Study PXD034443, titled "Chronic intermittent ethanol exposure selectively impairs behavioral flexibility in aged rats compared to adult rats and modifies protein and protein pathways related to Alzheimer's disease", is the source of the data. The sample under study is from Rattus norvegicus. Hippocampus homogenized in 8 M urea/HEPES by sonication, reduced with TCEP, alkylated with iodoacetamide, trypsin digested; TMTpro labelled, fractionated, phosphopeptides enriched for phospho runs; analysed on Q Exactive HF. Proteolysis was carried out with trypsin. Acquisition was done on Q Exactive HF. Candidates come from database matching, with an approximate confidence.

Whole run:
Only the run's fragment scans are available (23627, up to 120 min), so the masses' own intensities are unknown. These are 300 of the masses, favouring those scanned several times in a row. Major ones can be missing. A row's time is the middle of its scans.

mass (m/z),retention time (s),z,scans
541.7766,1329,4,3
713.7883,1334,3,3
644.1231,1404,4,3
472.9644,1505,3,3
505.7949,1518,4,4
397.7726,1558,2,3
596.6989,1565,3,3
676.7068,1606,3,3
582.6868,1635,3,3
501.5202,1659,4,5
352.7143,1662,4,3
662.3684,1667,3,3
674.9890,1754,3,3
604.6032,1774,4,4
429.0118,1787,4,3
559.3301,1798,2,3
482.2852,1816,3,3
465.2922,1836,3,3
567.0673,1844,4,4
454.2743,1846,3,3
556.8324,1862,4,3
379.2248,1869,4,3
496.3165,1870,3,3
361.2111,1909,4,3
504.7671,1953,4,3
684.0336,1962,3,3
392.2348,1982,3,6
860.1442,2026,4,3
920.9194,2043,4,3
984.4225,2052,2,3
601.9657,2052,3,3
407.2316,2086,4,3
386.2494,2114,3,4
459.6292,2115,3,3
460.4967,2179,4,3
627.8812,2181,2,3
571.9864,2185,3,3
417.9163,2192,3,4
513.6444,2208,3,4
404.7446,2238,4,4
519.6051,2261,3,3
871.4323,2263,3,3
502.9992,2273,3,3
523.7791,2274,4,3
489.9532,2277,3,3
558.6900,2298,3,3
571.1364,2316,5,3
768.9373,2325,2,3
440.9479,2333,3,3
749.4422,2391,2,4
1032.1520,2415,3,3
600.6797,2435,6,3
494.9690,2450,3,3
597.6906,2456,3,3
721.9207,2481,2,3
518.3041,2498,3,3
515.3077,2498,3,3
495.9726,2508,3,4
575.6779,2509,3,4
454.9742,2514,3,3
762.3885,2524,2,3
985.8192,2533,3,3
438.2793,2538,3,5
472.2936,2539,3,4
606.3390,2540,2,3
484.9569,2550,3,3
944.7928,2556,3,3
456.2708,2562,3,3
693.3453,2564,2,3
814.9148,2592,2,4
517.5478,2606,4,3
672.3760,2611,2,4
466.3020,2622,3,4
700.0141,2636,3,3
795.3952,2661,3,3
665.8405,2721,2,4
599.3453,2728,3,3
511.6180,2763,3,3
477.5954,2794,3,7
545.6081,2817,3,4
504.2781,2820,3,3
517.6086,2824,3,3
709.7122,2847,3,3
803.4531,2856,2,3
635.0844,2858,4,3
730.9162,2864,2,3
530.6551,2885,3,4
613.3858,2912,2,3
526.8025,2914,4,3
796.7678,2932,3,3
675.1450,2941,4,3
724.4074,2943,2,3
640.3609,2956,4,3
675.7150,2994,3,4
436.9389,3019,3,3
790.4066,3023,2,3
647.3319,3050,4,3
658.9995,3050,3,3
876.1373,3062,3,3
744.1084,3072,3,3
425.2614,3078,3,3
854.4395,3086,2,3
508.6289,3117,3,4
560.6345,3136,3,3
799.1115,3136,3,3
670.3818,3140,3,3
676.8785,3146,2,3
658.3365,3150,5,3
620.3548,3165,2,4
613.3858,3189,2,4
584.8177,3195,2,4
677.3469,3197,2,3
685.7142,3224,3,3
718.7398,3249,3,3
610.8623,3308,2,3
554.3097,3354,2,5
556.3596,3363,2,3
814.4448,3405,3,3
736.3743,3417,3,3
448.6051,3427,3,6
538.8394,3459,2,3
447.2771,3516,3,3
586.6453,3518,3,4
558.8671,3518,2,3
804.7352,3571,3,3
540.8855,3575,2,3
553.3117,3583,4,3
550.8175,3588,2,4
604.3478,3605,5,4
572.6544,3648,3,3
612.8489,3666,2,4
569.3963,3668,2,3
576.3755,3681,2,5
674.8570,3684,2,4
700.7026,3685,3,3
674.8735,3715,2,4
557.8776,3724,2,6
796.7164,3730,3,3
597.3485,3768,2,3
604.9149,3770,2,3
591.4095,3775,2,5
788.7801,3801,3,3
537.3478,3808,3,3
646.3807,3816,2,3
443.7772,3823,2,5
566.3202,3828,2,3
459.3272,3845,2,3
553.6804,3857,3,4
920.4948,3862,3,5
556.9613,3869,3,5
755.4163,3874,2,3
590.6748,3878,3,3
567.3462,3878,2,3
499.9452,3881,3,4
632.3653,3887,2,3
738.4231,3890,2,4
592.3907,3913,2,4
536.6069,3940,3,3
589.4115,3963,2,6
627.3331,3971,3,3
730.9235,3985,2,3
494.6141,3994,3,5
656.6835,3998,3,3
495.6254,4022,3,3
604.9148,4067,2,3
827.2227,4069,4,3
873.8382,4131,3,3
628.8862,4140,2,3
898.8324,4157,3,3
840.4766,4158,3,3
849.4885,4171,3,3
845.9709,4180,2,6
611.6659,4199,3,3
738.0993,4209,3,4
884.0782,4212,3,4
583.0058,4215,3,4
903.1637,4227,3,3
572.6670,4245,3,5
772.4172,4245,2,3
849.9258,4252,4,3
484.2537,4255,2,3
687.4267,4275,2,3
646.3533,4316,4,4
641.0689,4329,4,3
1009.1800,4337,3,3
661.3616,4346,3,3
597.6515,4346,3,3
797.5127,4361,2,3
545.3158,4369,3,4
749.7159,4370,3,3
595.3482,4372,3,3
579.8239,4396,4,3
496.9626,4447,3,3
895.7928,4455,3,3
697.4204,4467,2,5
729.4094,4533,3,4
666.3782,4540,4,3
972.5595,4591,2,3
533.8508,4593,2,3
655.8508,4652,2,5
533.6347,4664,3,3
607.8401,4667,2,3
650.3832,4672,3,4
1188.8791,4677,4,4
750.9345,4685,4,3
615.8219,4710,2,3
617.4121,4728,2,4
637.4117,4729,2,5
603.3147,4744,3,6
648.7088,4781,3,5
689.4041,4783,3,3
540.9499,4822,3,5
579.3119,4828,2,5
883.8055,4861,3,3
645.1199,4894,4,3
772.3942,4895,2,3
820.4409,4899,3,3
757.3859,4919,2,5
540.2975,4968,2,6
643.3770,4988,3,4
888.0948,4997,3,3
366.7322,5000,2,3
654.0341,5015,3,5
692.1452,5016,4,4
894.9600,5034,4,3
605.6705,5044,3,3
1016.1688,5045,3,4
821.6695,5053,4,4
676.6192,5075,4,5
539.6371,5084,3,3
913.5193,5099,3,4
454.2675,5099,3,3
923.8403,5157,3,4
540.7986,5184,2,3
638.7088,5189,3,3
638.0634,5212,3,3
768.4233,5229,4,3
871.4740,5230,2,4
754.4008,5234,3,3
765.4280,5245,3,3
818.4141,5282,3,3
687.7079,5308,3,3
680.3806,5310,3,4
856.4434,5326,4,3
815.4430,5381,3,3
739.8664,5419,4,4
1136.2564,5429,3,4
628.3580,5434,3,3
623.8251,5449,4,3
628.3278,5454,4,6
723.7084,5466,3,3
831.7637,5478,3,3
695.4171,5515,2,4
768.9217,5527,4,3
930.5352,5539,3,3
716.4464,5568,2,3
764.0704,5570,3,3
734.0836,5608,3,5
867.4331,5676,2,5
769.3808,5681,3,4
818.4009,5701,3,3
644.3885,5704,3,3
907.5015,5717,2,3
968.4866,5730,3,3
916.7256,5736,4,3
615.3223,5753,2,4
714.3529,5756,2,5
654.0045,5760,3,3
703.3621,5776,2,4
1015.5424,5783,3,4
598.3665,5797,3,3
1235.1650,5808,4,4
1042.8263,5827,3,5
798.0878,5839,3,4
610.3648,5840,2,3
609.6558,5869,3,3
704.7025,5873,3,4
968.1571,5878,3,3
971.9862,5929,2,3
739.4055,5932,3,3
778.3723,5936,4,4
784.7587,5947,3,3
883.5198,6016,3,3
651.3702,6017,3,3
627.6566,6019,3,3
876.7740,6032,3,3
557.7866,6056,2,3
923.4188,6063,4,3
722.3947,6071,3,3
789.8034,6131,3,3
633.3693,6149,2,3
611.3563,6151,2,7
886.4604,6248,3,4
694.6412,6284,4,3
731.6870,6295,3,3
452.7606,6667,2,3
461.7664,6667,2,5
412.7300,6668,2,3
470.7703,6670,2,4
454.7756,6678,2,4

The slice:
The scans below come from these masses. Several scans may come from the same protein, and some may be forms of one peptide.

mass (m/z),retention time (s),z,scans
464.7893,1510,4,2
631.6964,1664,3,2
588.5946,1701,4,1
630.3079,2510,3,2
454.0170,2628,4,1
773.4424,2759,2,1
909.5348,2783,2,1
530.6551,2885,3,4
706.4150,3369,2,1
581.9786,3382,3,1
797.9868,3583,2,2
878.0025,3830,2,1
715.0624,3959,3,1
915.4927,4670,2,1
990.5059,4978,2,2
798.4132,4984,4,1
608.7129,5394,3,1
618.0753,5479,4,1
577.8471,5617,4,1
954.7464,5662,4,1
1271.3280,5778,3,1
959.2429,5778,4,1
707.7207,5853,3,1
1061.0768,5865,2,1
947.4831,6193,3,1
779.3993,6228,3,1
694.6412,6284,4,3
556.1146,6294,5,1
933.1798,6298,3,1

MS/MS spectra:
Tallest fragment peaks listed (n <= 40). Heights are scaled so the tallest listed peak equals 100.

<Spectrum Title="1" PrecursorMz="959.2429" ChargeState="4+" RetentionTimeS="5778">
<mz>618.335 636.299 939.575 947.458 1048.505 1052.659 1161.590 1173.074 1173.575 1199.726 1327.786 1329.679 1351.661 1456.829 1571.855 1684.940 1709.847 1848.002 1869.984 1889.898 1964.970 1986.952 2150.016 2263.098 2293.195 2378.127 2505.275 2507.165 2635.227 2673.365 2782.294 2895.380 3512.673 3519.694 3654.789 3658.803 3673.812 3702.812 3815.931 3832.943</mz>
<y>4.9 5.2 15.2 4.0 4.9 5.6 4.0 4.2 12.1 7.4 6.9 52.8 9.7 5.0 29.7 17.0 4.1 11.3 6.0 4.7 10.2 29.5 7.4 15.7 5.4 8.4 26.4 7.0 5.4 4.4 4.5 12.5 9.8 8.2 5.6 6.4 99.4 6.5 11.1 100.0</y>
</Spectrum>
Candidates: unassigned

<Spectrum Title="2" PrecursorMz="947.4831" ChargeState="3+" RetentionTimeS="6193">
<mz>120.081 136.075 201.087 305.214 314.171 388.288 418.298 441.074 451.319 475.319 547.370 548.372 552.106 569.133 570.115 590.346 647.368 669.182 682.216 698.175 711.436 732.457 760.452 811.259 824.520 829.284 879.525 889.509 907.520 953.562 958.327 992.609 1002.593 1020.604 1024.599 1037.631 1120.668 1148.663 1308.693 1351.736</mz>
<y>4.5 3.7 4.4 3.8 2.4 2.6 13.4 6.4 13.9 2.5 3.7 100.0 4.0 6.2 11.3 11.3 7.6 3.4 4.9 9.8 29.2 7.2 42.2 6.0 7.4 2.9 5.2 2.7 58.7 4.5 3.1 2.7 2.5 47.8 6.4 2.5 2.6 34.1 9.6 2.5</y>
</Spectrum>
Candidates: {"[TMTpro]-LGDGLFLQC[Carbamidomethyl]C[Trioxidation]EEVAELYPK[TMTpro]": "good, 85%"}
Protein: Isocitrate dehydrogenase [NAD] subunit beta, mitochondrial (Idh3B, Q68FX0)
Annotation:
y_1 451.32
y_2 548.37
y_3 711.44
y_4 824.52
y_5 953.56
y_6 1024.60
b_1 418.30
b_2 475.32
b_3 590.35
b_4 647.37
b_5 760.45
b_6 907.52
b_7 1020.60
b_8 1148.66
b_9 1308.69
b_6-H2O 889.51
b_7-H2O 1002.59
a_5 732.46
a_6 879.53
a_7 992.61
a_8 1120.67
AE internal 201.09
AEL internal 314.17
C[Carbamidomethyl]C[Trioxidation]E internal 441.07
QC[Carbamidomethyl]C[Trioxidation]E internal 569.13
C[Carbamidomethyl]C[Trioxidation]EE internal 570.12
immonium F 120.08
immonium Y 136.08
tag ion 305.21

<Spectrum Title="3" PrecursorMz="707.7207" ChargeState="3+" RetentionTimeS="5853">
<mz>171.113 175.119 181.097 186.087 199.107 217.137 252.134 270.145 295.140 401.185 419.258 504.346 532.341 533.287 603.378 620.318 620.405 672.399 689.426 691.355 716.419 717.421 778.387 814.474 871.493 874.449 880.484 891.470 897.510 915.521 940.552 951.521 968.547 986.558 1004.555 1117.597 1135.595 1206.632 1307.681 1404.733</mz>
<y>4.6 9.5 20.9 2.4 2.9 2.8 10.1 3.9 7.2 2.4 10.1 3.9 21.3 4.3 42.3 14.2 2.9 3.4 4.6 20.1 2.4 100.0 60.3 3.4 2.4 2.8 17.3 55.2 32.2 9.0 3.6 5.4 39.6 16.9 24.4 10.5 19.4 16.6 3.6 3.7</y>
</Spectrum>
Candidates: {"[TMTpro]-NIANPTAMLLSASNMLR": "firm, 99%"}
Protein: Isocitrate dehydrogenase [NAD] subunit beta, mitochondrial (Idh3B, Q68FX0)
Annotation:
y_1 175.12
y_4 533.29
y_5 620.32
y_6 691.36
y_7 778.39
y_8 891.47
y_9 1004.56
y_10 1135.60
y_11 1206.63
y_12 1307.68
y_13 1404.73
b_1 419.26
b_2 532.34
b_3 603.38
b_4 717.42
b_5 814.47
b_6 915.52
b_7 986.56
b_8 1117.60
y_8-NH3 874.45
b_6-H2O 897.51
b_7-H2O 968.55
a_2 504.35
a_4 689.43
PT-CO internal 171.11
PT-H2O internal 181.10
AN internal 186.09
PT internal 199.11
PTA-H2O internal 252.13
PTA internal 270.15
PTAM internal 401.19

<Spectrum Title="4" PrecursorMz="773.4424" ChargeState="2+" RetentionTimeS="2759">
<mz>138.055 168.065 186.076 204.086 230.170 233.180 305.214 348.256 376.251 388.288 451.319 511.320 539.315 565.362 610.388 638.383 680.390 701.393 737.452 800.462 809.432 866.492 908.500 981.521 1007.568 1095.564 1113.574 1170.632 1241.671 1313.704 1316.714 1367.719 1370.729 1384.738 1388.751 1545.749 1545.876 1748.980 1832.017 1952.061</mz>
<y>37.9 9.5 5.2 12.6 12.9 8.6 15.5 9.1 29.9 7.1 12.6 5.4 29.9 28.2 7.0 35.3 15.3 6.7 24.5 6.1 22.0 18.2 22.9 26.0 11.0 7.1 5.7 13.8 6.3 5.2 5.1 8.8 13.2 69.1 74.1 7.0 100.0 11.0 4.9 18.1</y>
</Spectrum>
Candidates: {"[TMTpro]-AYVVEDNK[TMTpro]": "firm, 99%"}
Protein: Trafficking protein particle complex subunit 8 (Trappc8, F1M9W9)
Annotation:
y_1 451.32
y_2 565.36
y_3 680.39
y_4 809.43
y_5 908.50
y_6 1007.57
y_7 1170.63
b_1 376.25
b_2 539.32
b_3 638.38
b_4 737.45
b_5 866.49
b_6 981.52
b_7 1095.56
a_1 348.26
a_2 511.32
a_3 610.39
prec 1545.88
tag ion 305.21

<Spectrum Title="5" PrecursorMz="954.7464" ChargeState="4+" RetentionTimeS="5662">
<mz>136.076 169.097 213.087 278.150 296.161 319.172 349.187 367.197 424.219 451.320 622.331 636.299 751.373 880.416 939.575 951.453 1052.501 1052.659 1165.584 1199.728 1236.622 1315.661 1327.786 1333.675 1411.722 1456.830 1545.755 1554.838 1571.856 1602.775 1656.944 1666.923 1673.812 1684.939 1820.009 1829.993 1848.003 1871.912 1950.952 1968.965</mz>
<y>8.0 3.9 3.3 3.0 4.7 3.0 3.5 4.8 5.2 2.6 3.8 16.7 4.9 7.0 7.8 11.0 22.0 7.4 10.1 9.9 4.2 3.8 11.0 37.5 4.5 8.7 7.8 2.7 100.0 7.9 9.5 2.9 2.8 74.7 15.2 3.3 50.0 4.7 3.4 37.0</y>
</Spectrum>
Candidates: {"[TMTpro]-K[TMTpro]SDLFQEDLYPPTAGPDPALTAEEW[Trp->Kynurenin]LSGR": "good, 85%"}
Protein: Coronin-1A (Coro1a, Q91ZN1)
Annotation:
y_3 319.17
y_5 622.33
y_6 751.37
y_7 880.42
y_8 951.45
y_9 1052.50
y_10 1165.58
y_11 1236.62
y_12 1333.68
y_14 1545.76
y_15 1602.78
y_16 1673.81
y_18 1871.91
y_19 1968.97
b_3 939.58
b_4 1052.66
b_5 1199.73
b_6 1327.79
b_7 1456.83
b_8 1571.86
b_9 1684.94
b_10 1848.00
y_12-H2O 1315.66
y_19-H2O 1950.95
b_8-NH3 1554.84
b_9-H2O 1666.92
b_10-H2O 1829.99
a_9 1656.94
a_10 1820.01
PA internal 169.10
PD internal 213.09
PPT-H2O internal 278.15
PPT internal 296.16
PPTA internal 367.20
PPTAG internal 424.22
immonium Y 136.08

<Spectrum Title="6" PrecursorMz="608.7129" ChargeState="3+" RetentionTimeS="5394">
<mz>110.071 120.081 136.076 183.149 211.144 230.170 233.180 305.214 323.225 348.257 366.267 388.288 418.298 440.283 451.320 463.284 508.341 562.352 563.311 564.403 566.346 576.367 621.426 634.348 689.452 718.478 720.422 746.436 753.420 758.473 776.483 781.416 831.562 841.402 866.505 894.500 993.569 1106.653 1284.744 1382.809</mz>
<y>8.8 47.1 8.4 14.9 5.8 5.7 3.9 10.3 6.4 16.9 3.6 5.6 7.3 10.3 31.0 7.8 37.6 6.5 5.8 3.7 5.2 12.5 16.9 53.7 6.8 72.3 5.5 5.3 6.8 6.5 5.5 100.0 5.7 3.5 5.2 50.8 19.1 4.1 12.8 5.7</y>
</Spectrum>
Candidates: {"[TMTpro]-SGGGAFLVLPLGK[TMTpro]": "firm, 99%"}
Protein: Coronin-1A (Coro1a, Q91ZN1)
Annotation:
y_1 451.32
y_2 508.34
y_3 621.43
y_4 718.48
y_5 831.56
y_10+++ 440.28
b_4 563.31
b_5 634.35
b_6 781.42
b_7 894.50
b_8 993.57
b_9 1106.65
a_6 753.42
a_7 866.51
LP-CO internal 183.15
LP internal 211.14
immonium F 120.08
tag ion 305.21

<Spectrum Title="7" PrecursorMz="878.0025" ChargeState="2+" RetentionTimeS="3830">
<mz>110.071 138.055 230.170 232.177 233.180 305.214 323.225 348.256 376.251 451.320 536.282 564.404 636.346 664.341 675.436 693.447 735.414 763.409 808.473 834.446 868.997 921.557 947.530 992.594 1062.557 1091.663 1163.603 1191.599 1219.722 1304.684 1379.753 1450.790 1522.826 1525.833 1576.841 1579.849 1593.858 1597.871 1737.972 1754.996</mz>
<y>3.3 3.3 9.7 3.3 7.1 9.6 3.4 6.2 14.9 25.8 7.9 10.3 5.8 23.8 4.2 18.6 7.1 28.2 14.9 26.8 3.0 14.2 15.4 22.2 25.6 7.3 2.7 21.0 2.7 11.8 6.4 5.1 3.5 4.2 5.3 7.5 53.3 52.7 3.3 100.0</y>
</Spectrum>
Candidates: {"[TMTpro]-AC[Carbamidomethyl]QVALDEIK[TMTpro]": "firm, 99%"}
Protein: Brefeldin A-inhibited guanine nucleotide-exchange protein 2 (Arfgef2, Q7TSU1)
Annotation:
y_1 451.32
y_2 564.40
y_3 693.45
y_4 808.47
y_5 921.56
y_6 992.59
y_7 1091.66
y_8 1219.72
y_9 1379.75
b_1 376.25
b_2 536.28
b_3 664.34
b_4 763.41
b_5 834.45
b_6 947.53
b_7 1062.56
b_8 1191.60
b_9 1304.68
y_3-H2O 675.44
a_1 348.26
a_3 636.35
a_4 735.41
a_8 1163.60
prec-H2O++ 869.00
prec 1755.00
tag ion 305.21

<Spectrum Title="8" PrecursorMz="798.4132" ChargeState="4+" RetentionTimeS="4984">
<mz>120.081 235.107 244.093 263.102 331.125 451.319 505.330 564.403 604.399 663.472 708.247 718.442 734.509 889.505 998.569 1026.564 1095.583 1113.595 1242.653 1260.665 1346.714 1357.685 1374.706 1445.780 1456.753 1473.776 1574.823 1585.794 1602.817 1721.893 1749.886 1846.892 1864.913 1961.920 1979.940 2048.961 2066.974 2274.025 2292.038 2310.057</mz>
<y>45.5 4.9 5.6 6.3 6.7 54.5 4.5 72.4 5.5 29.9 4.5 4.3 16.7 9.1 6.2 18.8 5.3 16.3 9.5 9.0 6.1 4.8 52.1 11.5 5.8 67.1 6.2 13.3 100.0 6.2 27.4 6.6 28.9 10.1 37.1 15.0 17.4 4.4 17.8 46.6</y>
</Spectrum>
Candidates: {"[TMTpro]-SIVNNGHSFNVEFDDSQDFAVLK[TMTpro]": "firm, 99%"}
Protein: Carbonic anhydrase 2 (Ca2, P27139)
Annotation:
y_1 451.32
y_2 564.40
y_3 663.47
y_4 734.51
b_2 505.33
b_3 604.40
b_4 718.44
b_6 889.51
b_7 1026.56
b_8 1113.60
b_9 1260.67
b_10 1374.71
b_11 1473.78
b_12 1602.82
b_13 1749.89
b_14 1864.91
b_15 1979.94
b_16 2066.97
b_18 2310.06
b_8-H2O 1095.58
b_9-H2O 1242.65
b_10-NH3 1357.69
b_11-NH3 1456.75
b_12-NH3 1585.79
b_14-H2O 1846.89
b_15-H2O 1961.92
b_16-H2O 2048.96
b_18-H2O 2292.04
a_7 998.57
a_10 1346.71
a_11 1445.78
a_12 1574.82
a_13 1721.89
SF internal 235.11
QD internal 244.09
FD internal 263.10
DSQ internal 331.13
immonium F 120.08

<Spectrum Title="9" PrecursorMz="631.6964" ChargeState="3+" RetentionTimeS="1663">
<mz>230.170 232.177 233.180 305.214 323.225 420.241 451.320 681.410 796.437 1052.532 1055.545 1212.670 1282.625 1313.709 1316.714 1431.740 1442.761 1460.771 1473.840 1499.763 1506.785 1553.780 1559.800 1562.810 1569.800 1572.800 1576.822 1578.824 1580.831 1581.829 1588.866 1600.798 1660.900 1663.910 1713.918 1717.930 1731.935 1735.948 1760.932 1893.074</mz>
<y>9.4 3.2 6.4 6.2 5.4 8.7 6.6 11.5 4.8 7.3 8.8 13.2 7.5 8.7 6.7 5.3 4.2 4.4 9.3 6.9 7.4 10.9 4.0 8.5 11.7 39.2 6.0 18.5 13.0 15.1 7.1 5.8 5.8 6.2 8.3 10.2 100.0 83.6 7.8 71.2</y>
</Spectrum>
Candidates: {"[TMTpro]-DTSGK[TMTpro]DTEK[TMTpro]": "good, 90%"}
Protein: Trafficking protein particle complex subunit 8 (Trappc8, F1M9W9)
Annotation:
y_1 451.32
y_3 681.41
y_4 796.44
y_8 1473.84
b_1 420.24
b_6 1212.67
b_7 1313.71
b_8 1442.76
prec 1893.07
tag ion 305.21

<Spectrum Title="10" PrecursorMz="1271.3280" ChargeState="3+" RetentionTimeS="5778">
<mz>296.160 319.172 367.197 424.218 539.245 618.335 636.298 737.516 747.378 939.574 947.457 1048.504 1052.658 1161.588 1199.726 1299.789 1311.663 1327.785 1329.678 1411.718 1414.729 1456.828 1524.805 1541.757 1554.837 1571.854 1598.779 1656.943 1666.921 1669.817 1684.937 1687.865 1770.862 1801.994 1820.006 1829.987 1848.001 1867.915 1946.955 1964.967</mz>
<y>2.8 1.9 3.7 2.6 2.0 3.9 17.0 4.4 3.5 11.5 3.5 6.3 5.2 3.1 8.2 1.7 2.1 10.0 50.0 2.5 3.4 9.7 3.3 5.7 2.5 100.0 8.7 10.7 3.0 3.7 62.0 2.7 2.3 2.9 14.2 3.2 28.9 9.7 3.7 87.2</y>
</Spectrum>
Relative to scan 5, the neutral mass is about 3.99 Da lighter. Recurring here: that scan's b_4, b_5, b_6, b_7, b_8, b_9, b_10 and y_3. Moved by the same mass: that scan's y_5 to 618.34, y_6 to 747.38, y_8 to 947.46, y_9 to 1048.50, y_10 to 1161.59.
Candidates: {"[TMTpro]-K[TMTpro]SDLFQEDLYPPTAGPDPALTAEEWLSGR": "firm, 99%"}
Protein: Coronin-1A (Coro1a, Q91ZN1)
Annotation:
y_3 319.17
y_5 618.34
y_6 747.38
y_8 947.46
y_9 1048.50
y_10 1161.59
y_12 1329.68
y_14 1541.76
y_15 1598.78
y_16 1669.82
y_17 1770.86
y_18 1867.92
y_19 1964.97
b_1 737.52
b_3 939.57
b_4 1052.66
b_5 1199.73
b_6 1327.79
b_7 1456.83
b_8 1571.85
b_9 1684.94
b_10 1848.00
y_12-H2O 1311.66
y_19-H2O 1946.96
b_8-NH3 1554.84
b_9-H2O 1666.92
b_10-H2O 1829.99
a_6 1299.79
a_9 1656.94
a_10 1820.01
PPT internal 296.16
PPTA internal 367.20
PPTAG internal 424.22
PTAGPD internal 539.25

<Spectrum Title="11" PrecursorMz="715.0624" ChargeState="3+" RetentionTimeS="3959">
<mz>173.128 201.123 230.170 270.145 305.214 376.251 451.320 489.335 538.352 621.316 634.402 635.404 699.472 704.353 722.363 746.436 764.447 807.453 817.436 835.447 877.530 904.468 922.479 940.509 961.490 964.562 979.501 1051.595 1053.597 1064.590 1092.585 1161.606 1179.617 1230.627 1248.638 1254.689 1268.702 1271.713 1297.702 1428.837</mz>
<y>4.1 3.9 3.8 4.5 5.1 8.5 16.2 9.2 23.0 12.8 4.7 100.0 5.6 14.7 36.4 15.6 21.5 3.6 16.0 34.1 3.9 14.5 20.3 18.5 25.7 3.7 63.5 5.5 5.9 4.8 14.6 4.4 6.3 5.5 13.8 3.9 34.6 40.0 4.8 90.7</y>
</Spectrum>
Candidates: {"[TMTpro]-SNDTLSGISSIEPSK[TMTpro]": "firm, 99%"}
Protein: Mitoguardin 2 (Miga2, A6JTY1)
Annotation:
y_1 451.32
y_2 538.35
y_3 635.40
y_4 764.45
y_5 877.53
y_6 964.56
y_7 1051.60
b_3 621.32
b_4 722.36
b_5 835.45
b_6 922.48
b_7 979.50
b_8 1092.59
b_9 1179.62
y_4-H2O 746.44
b_4-H2O 704.35
b_5-H2O 817.44
b_6-H2O 904.47
b_7-H2O 961.49
b_9-H2O 1161.61
b_10-H2O 1248.64
a_5 807.45
a_8 1064.59
LS-CO internal 173.13
LS internal 201.12
tag ion 305.21

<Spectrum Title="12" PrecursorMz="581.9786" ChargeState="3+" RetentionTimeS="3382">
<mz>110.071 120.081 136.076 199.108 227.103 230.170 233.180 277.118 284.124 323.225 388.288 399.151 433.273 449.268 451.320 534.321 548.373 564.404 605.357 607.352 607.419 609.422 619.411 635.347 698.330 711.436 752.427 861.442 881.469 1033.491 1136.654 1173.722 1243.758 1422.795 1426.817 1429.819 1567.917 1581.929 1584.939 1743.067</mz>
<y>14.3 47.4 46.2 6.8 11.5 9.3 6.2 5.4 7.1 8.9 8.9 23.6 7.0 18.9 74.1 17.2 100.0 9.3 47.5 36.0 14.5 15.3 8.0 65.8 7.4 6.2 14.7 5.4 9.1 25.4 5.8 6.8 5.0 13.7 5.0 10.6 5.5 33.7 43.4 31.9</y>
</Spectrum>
Candidates: {"[TMTpro]-SGWPEGDYPK[TMTpro]": "firm, 99%"}
Protein: Isoform 2 of Plakophilin-2 (Pkp2, F1M7L9-2) (or a close relative)
Annotation:
y_1 451.32
y_2 548.37
y_3 711.44
b_2 449.27
b_3 635.35
b_5 861.44
b_7 1033.49
a_3 607.35
PE-CO internal 199.11
PE internal 227.10
PEG internal 284.12
PEGD internal 399.15
immonium Y 136.08

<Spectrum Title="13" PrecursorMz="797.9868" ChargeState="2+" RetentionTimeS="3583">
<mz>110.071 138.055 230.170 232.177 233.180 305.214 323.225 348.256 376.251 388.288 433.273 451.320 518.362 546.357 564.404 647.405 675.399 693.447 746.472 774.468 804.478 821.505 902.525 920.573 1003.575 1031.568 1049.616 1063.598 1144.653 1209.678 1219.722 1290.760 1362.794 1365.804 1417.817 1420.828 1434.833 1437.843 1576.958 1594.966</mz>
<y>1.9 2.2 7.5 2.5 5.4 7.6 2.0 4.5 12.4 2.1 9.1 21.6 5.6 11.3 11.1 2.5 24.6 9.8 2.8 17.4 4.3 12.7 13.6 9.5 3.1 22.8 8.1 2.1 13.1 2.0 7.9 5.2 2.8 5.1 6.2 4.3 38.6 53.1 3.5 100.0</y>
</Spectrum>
Candidates: {"[TMTpro]-AGIEVQEIK[TMTpro]": "firm, 99%"}
Protein: Peptidylglycine alpha-amidating monooxygenase (Pam, P14925)
Annotation:
y_1 451.32
y_2 564.40
y_3 693.45
y_4 821.51
y_5 920.57
y_6 1049.62
y_8 1219.72
b_1 376.25
b_2 433.27
b_3 546.36
b_4 675.40
b_5 774.47
b_6 902.53
b_7 1031.57
b_8 1144.65
y_4-NH3 804.48
a_1 348.26
a_3 518.36
a_4 647.41
a_5 746.47
a_7 1003.58
prec 1594.97
tag ion 305.21

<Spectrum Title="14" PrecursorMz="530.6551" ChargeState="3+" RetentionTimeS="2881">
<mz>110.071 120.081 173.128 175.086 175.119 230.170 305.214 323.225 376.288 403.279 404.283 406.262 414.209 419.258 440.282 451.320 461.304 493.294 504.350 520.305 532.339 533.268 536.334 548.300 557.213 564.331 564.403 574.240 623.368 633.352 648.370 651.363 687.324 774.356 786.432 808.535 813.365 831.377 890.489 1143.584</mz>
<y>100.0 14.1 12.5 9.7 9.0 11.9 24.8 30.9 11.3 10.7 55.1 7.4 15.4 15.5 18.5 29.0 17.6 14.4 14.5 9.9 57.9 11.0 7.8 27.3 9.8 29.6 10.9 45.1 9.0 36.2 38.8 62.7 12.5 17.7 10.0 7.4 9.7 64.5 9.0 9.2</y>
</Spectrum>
Candidates: not identified

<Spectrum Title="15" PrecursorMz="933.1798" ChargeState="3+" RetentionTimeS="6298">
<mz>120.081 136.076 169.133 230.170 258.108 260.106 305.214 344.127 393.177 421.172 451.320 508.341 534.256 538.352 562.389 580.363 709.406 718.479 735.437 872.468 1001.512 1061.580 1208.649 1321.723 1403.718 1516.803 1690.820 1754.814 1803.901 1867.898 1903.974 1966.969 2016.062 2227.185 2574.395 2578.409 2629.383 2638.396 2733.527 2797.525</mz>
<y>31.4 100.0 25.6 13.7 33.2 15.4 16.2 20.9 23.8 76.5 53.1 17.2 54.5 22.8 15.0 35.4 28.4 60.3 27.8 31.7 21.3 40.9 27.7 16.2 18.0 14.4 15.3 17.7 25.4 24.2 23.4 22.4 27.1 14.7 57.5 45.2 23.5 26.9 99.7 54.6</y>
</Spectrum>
Candidates: {"[TMTpro]-FM[Oxidation]ALIC[Carbamidomethyl]EASGGGAFLVLPLGK[TMTpro] plus a sodium ion in place of a proton (+21.982 Da), site not determined": "tentative, 40%"}
Protein: Coronin-1A (Coro1a, Q91ZN1), if the peptide is right
Annotation:
y_1 451.32
y_2 508.34
y_4 718.48
b_14 1754.81
b_15 1867.90
b_16 1966.97
b_14-CH4SO 1690.82
b_15-CH4SO 1803.90
b_17-CH4SO 2016.06
prec 2797.53
immonium F 120.08
tag ion 305.21

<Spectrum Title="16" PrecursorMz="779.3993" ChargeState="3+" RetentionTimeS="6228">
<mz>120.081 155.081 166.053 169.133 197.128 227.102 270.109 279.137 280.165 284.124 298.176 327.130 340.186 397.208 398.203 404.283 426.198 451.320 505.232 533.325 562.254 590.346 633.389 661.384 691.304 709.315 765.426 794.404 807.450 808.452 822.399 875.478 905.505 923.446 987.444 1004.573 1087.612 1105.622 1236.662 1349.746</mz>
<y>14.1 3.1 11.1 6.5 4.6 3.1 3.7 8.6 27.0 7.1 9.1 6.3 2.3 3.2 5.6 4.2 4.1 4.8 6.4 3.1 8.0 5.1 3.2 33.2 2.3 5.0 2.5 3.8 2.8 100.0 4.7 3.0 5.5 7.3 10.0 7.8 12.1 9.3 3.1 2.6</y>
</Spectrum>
Candidates: {"[TMTpro]-VEGAFPVTMLPGDGVGPELM[Oxidation]": "firm, 99%"}
Protein: Isocitrate dehydrogenase [NAD] subunit beta, mitochondrial (Idh3B, Q68FX0)
Annotation:
y_1 166.05
y_2 279.14
y_4 505.23
y_5 562.25
y_10 987.44
b_1 404.28
b_2 533.33
b_3 590.35
b_4 661.38
b_5 808.45
b_6 905.51
b_7 1004.57
b_8 1105.62
b_9 1236.66
b_10 1349.75
y_10-CH4SO 923.45
b_8-H2O 1087.61
a_4 633.39
PG internal 155.08
PV-CO internal 169.13
PV internal 197.13
PE internal 227.10
PGD internal 270.11
PVT-H2O internal 280.17
GPE internal 284.12
PVT internal 298.18
PGDG internal 327.13
PEL internal 340.19
GPEL internal 397.21
PGDGV internal 426.20
immonium F 120.08

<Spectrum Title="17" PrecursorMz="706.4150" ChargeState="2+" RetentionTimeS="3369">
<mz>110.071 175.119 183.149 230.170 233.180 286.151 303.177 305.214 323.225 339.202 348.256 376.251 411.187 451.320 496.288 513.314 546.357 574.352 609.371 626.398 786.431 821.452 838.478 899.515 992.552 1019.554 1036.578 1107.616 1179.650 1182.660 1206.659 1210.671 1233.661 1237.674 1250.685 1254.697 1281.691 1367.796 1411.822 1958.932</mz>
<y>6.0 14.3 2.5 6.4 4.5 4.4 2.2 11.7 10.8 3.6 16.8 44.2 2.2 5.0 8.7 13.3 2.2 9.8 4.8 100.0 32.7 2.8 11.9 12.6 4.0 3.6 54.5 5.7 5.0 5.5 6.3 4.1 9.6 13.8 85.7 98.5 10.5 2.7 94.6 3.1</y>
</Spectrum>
Candidates: {"[TMTpro]-APTPDLPIQR": "firm, 99%"}
Protein: Immunoglobulin superfamily, DCC subclass, member 4 (Igdcc4, A0ABK0LS12)
Annotation:
y_1 175.12
y_2 303.18
y_4 513.31
y_5 626.40
y_7 838.48
y_9 1036.58
b_1 376.25
b_3 574.35
b_5 786.43
b_6 899.52
y_2-NH3 286.15
y_4-NH3 496.29
y_5-NH3 609.37
y_7-NH3 821.45
y_9-NH3 1019.55
a_1 348.26
a_3 546.36
prec 1411.82
PIQ internal 339.20
PTPD internal 411.19
tag ion 305.21

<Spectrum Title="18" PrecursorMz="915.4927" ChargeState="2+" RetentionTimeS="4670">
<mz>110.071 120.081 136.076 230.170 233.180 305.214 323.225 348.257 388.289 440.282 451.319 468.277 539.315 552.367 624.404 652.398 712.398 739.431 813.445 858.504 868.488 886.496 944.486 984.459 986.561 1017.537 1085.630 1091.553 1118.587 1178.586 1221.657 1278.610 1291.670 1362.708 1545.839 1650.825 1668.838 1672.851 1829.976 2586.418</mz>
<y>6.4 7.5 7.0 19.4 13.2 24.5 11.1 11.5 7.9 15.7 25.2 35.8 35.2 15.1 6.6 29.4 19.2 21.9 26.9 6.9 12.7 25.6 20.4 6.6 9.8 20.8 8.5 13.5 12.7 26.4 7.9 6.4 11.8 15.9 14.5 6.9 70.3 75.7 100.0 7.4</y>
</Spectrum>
Candidates: {"[TMTpro]-YALSFMTC[Carbamidomethyl]TK[TMTpro]": "firm, 99%"}
Protein: Peptidylglycine alpha-amidating monooxygenase (Pam, P14925)
Annotation:
y_1 451.32
y_2 552.37
y_3 712.40
y_4 813.45
y_5 944.49
y_6 1091.55
y_7 1178.59
y_8 1291.67
y_9 1362.71
b_1 468.28
b_2 539.32
b_3 652.40
b_4 739.43
b_5 886.50
b_6 1017.54
b_7 1118.59
b_8 1278.61
b_5-H2O 868.49
a_1 440.28
a_3 624.40
a_5 858.50
prec 1829.98
immonium F 120.08
immonium Y 136.08
tag ion 305.21

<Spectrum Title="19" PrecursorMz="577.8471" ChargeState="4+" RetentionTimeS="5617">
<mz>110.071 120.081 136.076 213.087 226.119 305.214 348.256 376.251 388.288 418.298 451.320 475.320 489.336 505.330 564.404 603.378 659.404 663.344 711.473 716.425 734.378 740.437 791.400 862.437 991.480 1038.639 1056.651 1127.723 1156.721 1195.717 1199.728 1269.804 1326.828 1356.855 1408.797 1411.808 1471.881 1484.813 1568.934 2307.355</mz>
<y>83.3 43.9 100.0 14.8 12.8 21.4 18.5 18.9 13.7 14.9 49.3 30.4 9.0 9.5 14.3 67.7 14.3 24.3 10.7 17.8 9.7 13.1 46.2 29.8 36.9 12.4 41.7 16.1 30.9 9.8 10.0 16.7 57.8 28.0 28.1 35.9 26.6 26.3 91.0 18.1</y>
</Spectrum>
Candidates: {"[TMTpro]-AVQHPDGLAVLGIFLK[TMTpro], carrying a sodium ion in place of a proton (+21.982 Da) at an undetermined site": "good, 90%"}
Protein: Carbonic anhydrase 2 (Ca2, P27139)
Annotation:
y_1 451.32
y_2 564.40
y_3 711.47
y_11 1471.88
y_12 1568.93
b_1 376.25
b_2 475.32
b_3 603.38
b_4 740.44
b_12 1484.81
a_1 348.26
immonium H 110.07
immonium F 120.08
tag ion 305.21

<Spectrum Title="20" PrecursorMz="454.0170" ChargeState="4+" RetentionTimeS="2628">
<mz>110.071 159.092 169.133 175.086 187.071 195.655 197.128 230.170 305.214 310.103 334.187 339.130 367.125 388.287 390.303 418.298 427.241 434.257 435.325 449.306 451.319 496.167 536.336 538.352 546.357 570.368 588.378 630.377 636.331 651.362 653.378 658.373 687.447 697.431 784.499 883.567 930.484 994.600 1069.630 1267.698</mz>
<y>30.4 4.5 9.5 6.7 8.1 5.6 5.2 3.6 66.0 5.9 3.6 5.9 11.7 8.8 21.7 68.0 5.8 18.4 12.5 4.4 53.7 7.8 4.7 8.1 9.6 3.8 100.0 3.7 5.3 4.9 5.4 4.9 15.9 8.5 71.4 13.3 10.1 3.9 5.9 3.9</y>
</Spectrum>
Candidates: {"[TMTpro]-LQES[Dehydrated]GEVPVHK[TMTpro]": "tentative, 55%", "[TMTpro]-LQE[Dehydrated]SGEVPVHK[TMTpro]": "speculative, 20%", "[TMTpro]-LQESGE[Dehydrated]VPVHK[TMTpro]": "speculative, 15%"}
Protein: Protein lin-7 homolog A (Lin7a, Q9Z250)
Annotation (first sequence):
y_1 451.32
y_2 588.38
y_3 687.45
y_4 784.50
y_5 883.57
y_7 1069.63
y_9 1267.70
b_1 418.30
b_2 546.36
b_6 930.48
y_2-H2O 570.37
y_6-H2O 994.60
b_3-NH3 658.37
a_1 390.30
VP-CO internal 169.13
GE internal 187.07
VP internal 197.13
PVH internal 334.19
immonium H 110.07
tag ion 305.21

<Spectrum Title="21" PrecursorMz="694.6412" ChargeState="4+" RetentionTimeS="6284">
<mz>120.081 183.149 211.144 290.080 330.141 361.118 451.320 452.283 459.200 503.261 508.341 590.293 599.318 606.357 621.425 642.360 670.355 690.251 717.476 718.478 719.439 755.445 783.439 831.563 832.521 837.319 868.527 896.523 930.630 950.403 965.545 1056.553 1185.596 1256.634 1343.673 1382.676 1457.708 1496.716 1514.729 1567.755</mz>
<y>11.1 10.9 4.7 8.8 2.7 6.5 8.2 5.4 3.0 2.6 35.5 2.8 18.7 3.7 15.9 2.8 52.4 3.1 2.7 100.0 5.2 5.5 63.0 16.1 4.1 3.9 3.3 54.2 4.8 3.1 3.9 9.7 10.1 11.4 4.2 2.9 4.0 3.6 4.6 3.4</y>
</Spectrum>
Relative to scan 6, the neutral mass is about 951.42 Da heavier. Recurring here: scan 6's y_1, y_2, y_3, y_4 and y_5. Moved by the same mass: scan 6's b_4 to 1514.73 (b_12 here).
Candidates: {"[TMTpro]-FM[Oxidation]ALIC[Carbamidomethyl]EASGGGAFLVLPLGK[TMTpro]": "firm, 99%"}
Protein: Coronin-1A (Coro1a, Q91ZN1)
Annotation:
y_1 451.32
y_2 508.34
y_3 621.43
y_4 718.48
y_5 831.56
y_6 930.63
b_1 452.28
b_2 599.32
b_3 670.36
b_4 783.44
b_5 896.52
b_6 1056.55
b_7 1185.60
b_8 1256.63
b_9 1343.67
b_11 1457.71
b_12 1514.73
b_3-CH4SO 606.36
b_4-CH4SO 719.44
b_5-CH4SO 832.52
b_10-H2O 1382.68
b_12-H2O 1496.72
b_13-H2O 1567.76
a_3 642.36
a_4 755.45
a_5 868.53
LP-CO internal 183.15
LP internal 211.14
C[Carbamidomethyl]E internal 290.08
C[Carbamidomethyl]EA internal 361.12
immonium F 120.08

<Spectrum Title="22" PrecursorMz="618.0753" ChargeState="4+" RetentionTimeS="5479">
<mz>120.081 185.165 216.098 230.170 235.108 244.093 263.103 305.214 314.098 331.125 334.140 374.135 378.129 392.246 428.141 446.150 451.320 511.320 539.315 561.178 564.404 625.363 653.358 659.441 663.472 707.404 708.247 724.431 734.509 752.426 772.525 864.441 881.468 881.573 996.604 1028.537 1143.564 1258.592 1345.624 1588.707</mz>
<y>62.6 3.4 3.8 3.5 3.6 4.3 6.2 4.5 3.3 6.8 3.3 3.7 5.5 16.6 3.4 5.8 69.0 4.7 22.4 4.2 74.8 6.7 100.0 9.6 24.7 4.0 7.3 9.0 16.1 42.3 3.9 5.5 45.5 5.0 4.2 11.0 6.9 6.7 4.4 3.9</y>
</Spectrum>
Against scan 8, the neutral mass is about 721.35 Da lighter. Shared peaks include that scan's y_1, y_2, y_3 and y_4. Moved by the same mass: scan 8's b_8 to 392.25 (b_1 here), b_9 to 539.32 (b_2 here), b_10 to 653.36 (b_3 here), b_11 to 752.43 (b_4 here), b_12 to 881.47 (b_5 here).
Candidates: {"[TMTpro]-SFNVEFDDSQDFAVLK[TMTpro]": "firm, 99%"}
Protein: Carbonic anhydrase 2 (Ca2, P27139)
Annotation:
y_1 451.32
y_2 564.40
y_3 663.47
y_4 734.51
y_5 881.57
y_6 996.60
b_1 392.25
b_2 539.32
b_3 653.36
b_4 752.43
b_5 881.47
b_6 1028.54
b_7 1143.56
b_8 1258.59
b_9 1345.62
b_11 1588.71
b_5-NH3 864.44
a_2 511.32
a_3 625.36
a_4 724.43
SQ internal 216.10
FD-CO internal 235.11
QD internal 244.09
FD internal 263.10
DSQ internal 331.13
DFA internal 334.14
FDD internal 378.13
DDSQ internal 446.15
immonium F 120.08
tag ion 305.21

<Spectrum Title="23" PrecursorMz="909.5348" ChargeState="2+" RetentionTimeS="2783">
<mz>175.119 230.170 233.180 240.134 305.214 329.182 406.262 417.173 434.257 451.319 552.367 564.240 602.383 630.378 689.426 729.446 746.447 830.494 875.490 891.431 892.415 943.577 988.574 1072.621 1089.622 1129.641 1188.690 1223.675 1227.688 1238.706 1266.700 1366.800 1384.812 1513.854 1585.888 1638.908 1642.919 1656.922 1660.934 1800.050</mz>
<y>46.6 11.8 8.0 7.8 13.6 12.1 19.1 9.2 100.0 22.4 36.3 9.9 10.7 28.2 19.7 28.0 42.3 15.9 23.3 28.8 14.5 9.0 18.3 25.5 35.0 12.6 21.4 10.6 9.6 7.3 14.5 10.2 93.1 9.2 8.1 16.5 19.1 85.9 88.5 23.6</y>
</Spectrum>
Candidates: {"[TMTpro]-EPVVTLEGHTK[TMTpro]": "firm, 99%"}
Protein: Coronin-1A (Coro1a, Q91ZN1)
Annotation:
y_1 451.32
y_2 552.37
y_3 689.43
y_4 746.45
y_5 875.49
y_6 988.57
y_7 1089.62
y_8 1188.69
y_10 1384.81
b_1 434.26
b_3 630.38
b_4 729.45
b_5 830.49
b_6 943.58
b_7 1072.62
b_8 1129.64
b_9 1266.70
y_10-H2O 1366.80
a_1 406.26
a_3 602.38
a_9 1238.71
tag ion 305.21

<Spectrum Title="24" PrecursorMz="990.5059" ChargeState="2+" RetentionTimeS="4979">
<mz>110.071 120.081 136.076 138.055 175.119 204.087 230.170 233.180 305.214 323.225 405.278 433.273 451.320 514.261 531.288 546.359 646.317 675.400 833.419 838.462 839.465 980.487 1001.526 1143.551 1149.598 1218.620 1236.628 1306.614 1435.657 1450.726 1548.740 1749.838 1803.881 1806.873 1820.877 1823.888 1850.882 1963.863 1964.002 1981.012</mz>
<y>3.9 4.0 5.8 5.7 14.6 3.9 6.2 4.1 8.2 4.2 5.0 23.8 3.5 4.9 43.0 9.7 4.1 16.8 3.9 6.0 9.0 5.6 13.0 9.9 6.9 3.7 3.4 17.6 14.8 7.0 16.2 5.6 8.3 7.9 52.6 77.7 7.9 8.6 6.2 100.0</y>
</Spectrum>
Candidates: {"[TMTpro]-QIEYYFSVDNLER": "firm, 99%"}
Protein: La ribonucleoprotein 1, translational regulator (Larp1, A0A8I6GJC3)
Annotation:
y_1 175.12
y_4 531.29
y_5 646.32
b_1 433.27
b_2 546.36
b_3 675.40
b_4 838.46
b_5 1001.53
y_4-NH3 514.26
a_1 405.28
immonium F 120.08
immonium Y 136.08
tag ion 305.21

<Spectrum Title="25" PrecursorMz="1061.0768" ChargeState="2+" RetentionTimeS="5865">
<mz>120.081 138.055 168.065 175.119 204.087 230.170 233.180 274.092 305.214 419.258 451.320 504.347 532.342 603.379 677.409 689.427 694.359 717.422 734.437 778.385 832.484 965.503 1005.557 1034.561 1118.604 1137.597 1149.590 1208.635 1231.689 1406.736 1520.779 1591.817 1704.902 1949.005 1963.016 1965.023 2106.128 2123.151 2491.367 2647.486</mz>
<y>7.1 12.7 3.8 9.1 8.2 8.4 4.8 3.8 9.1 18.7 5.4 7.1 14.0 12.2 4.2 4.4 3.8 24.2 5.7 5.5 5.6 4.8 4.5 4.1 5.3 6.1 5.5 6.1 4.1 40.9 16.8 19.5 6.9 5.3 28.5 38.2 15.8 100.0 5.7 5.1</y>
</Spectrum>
The same neutral mass as scan 3, at another charge and at about the same time. Recurring here: scan 3's b_1, b_2, b_3, b_4, y_1 and y_7.
Candidates: {"[TMTpro]-NIANPTAMLLSASNMLR": "good, 90%"}
Protein: Isocitrate dehydrogenase [NAD] subunit beta, mitochondrial (Idh3B, Q68FX0)
Annotation:
y_1 175.12
y_7 778.39
b_1 419.26
b_2 532.34
b_3 603.38
b_4 717.42
y_13-NH3++ 694.36
a_2 504.35
a_4 689.43
tag ion 305.21

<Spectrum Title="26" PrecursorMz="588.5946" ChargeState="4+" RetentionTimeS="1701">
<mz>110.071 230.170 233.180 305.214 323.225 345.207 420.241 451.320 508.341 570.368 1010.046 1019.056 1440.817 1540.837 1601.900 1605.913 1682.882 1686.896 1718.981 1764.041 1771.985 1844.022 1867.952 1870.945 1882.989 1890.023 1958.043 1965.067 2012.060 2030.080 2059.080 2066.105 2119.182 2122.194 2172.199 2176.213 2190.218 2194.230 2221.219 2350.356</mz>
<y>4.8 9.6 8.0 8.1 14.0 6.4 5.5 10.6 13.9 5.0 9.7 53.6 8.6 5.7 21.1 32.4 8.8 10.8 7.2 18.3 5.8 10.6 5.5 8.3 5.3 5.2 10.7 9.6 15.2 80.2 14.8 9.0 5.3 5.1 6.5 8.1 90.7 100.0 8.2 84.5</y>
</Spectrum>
Candidates: {"[TMTpro]-DK[TMTpro]EEGK[TMTpro]EDGK[TMTpro]": "good, 90%"}
Protein: Rab-like protein 6 (Rabl6, A6JT87)
Annotation:
y_1 451.32
y_2 508.34
b_1 420.24
b_8 1844.02
tag ion 305.21

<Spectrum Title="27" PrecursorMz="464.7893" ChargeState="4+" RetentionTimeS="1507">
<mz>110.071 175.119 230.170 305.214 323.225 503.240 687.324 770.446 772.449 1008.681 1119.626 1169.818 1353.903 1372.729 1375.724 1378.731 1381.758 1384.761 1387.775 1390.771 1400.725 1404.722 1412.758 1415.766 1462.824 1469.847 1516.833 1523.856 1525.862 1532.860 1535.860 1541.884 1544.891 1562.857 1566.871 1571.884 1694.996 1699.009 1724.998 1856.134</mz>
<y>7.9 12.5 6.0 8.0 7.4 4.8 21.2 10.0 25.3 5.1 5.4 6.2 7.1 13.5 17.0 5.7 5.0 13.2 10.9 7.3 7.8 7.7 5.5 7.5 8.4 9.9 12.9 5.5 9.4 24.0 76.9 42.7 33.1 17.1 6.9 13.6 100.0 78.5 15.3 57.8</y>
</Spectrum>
Candidates: {"[TMTpro]-K[TMTpro]K[TMTpro]PSPAC[Carbamidomethyl]R": "good, 90%"}
Protein: Immunoglobulin superfamily, DCC subclass, member 4 (Igdcc4, A0ABK0LS12)
Annotation:
y_1 175.12
y_4 503.24
y_6 687.32
y_7 1119.63
b_2 1169.82
b_4 1353.90
prec 1856.13
tag ion 305.21

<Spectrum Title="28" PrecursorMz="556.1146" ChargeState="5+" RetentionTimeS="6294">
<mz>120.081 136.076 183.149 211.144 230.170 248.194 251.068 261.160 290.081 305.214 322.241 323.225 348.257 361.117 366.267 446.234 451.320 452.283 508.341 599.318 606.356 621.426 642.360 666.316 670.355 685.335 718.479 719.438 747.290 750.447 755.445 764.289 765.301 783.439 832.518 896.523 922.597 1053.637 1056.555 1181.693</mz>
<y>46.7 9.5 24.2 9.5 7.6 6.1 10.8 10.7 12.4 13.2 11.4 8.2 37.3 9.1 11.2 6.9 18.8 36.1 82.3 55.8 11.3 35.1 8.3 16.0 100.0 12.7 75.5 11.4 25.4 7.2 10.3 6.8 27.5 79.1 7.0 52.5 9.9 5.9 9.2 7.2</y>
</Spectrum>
Candidates: {"[TMTpro]-FM[Oxidation]ALIC[Carbamidomethyl]EASGGGAFLVLPLGK[TMTpro] with an M+1 precursor": "firm, 99%"}
Protein: Coronin-1A (Coro1a, Q91ZN1)
Annotation:
y_1 451.32
y_2 508.34
y_3 621.43
y_4 718.48
b_1 452.28
b_2 599.32
b_3 670.36
b_4 783.44
b_5 896.52
b_6 1056.56
b_3-CH4SO 606.36
b_4-CH4SO 719.44
a_3 642.36
a_4 755.45
LP-CO internal 183.15
LP internal 211.14
FL internal 261.16
C[Carbamidomethyl]E internal 290.08
C[Carbamidomethyl]EA internal 361.12
immonium F 120.08
tag ion 305.21

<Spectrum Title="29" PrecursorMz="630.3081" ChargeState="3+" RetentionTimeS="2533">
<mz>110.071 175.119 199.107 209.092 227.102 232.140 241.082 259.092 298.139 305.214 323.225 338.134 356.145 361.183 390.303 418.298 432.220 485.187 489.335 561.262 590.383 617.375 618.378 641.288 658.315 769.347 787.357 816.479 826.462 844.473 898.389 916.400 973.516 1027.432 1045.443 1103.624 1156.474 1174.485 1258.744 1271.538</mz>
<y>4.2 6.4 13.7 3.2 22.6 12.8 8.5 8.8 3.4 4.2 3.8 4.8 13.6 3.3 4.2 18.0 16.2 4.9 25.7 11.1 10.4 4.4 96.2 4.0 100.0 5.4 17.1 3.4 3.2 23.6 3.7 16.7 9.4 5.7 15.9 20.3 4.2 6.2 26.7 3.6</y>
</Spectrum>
Candidates: {"[TMTpro]-LAEPEEEEPEAEGR": "firm, 99%"}
Protein: Matrix remodeling associated 7 (Mxra7, F1M1U0)
Annotation:
y_1 175.12
y_2 232.14
y_3 361.18
y_4 432.22
y_5 561.26
y_6 658.32
y_7 787.36
y_8 916.40
y_9 1045.44
y_10 1174.49
y_11 1271.54
b_1 418.30
b_2 489.34
b_3 618.38
b_5 844.47
b_6 973.52
y_6-NH3 641.29
y_7-H2O 769.35
y_8-H2O 898.39
y_9-H2O 1027.43
y_10-H2O 1156.47
b_5-H2O 826.46
a_1 390.30
a_3 590.38
a_5 816.48
EP-CO internal 199.11
EP-H2O internal 209.09
EP internal 227.10
EE-H2O internal 241.08
EE internal 259.09
AEP internal 298.14
EPE-H2O internal 338.13
EPE internal 356.15
EPEE internal 485.19
tag ion 305.21

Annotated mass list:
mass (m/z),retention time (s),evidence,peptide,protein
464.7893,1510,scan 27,[TMTpro]-K[TMTpro]K[TMTpro]PSPAC[Carbamidomethyl]R,Igdcc4
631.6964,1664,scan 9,[TMTpro]-DTSGK[TMTpro]DTEK[TMTpro],Trappc8
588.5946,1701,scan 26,[TMTpro]-DK[TMTpro]EEGK[TMTpro]EDGK[TMTpro],Rabl6
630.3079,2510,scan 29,[TMTpro]-LAEPEEEEPEAEGR,Mxra7
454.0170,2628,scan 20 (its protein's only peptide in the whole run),[TMTpro]-LQES[Dehydrated]GEVPVHK[TMTpro] (site uncertain),Lin7a (rests on one peptide)
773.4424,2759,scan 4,[TMTpro]-AYVVEDNK[TMTpro],Trappc8
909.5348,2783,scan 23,[TMTpro]-EPVVTLEGHTK[TMTpro],Coro1a
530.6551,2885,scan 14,no label,-
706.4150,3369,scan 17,[TMTpro]-APTPDLPIQR,Igdcc4
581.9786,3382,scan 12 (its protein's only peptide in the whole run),[TMTpro]-SGWPEGDYPK[TMTpro],Pkp2 (or a close relative) (rests on one peptide)
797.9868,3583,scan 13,[TMTpro]-AGIEVQEIK[TMTpro],Pam
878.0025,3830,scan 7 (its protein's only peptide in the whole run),[TMTpro]-AC[Carbamidomethyl]QVALDEIK[TMTpro],Arfgef2 (rests on one peptide)
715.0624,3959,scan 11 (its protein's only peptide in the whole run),[TMTpro]-SNDTLSGISSIEPSK[TMTpro],Miga2 (rests on one peptide)
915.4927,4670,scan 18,[TMTpro]-YALSFMTC[Carbamidomethyl]TK[TMTpro],Pam
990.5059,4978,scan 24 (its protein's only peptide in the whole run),[TMTpro]-QIEYYFSVDNLER,Larp1 (rests on one peptide)
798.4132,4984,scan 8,[TMTpro]-SIVNNGHSFNVEFDDSQDFAVLK[TMTpro],Ca2
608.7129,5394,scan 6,[TMTpro]-SGGGAFLVLPLGK[TMTpro],Coro1a
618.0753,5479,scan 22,[TMTpro]-SFNVEFDDSQDFAVLK[TMTpro],Ca2
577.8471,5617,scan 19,[TMTpro]-AVQHPDGLAVLGIFLK[TMTpro] with a sodium ion in place of a proton (+21.982 Da) (unlocalised),Ca2
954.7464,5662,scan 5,[TMTpro]-K[TMTpro]SDLFQEDLYPPTAGPDPALTAEEW[Trp->Kynurenin]LSGR,Coro1a
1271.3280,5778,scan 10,[TMTpro]-K[TMTpro]SDLFQEDLYPPTAGPDPALTAEEWLSGR,Coro1a
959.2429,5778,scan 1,no label,-
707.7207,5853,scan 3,[TMTpro]-NIANPTAMLLSASNMLR,Idh3B
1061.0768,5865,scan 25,[TMTpro]-NIANPTAMLLSASNMLR,Idh3B
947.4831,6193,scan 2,[TMTpro]-LGDGLFLQC[Carbamidomethyl]C[Trioxidation]EEVAELYPK[TMTpro],Idh3B
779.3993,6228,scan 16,[TMTpro]-VEGAFPVTMLPGDGVGPELM[Oxidation],Idh3B
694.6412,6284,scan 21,[TMTpro]-FM[Oxidation]ALIC[Carbamidomethyl]EASGGGAFLVLPLGK[TMTpro],Coro1a
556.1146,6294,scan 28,[TMTpro]-FM[Oxidation]ALIC[Carbamidomethyl]EASGGGAFLVLPLGK[TMTpro] with an M+1 precursor,Coro1a
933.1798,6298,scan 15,"[TMTpro]-FM[Oxidation]ALIC[Carbamidomethyl]EASGGGAFLVLPLGK[TMTpro] plus a sodium ion in place of a proton (+21.982 Da), site not determined (only a guess)","Coro1a, if the peptide is right"

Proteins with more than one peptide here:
- Scans 2, 3, 16 and 25: 3 peptides of Isocitrate dehydrogenase [NAD] subunit beta, mitochondrial (Idh3B, Q68FX0). These scans cover residues 45-64, 224-242 and 318-334 of its 385 residues.
- Scans 4 and 9: 2 peptides of Trafficking protein particle complex subunit 8 (Trappc8, F1M9W9). These scans cover residues 791-799 and 1251-1258 of its 1440 residues.
- Scans 5, 6, 10, 21, 23 and 28: 4 peptides of Coronin-1A (Coro1a, Q91ZN1). These scans cover residues 46-66, 122-132 and 355-383 of its 461 residues. Scan 15 may belong here too.
- Scans 8, 19 and 22: 3 peptides of Carbonic anhydrase 2 (Ca2, P27139). These scans cover residues 58-80 and 133-148 of its 260 residues.
- Scans 13 and 18: 2 peptides of Peptidylglycine alpha-amidating monooxygenase (Pam, P14925). These scans cover residues 327-336 and 823-831 of its 976 residues.
- Scans 17 and 27: 2 peptides of Immunoglobulin superfamily, DCC subclass, member 4 (Igdcc4, A0ABK0LS12). These scans cover residues 830-839 and 1212-1219 of its 1345 residues.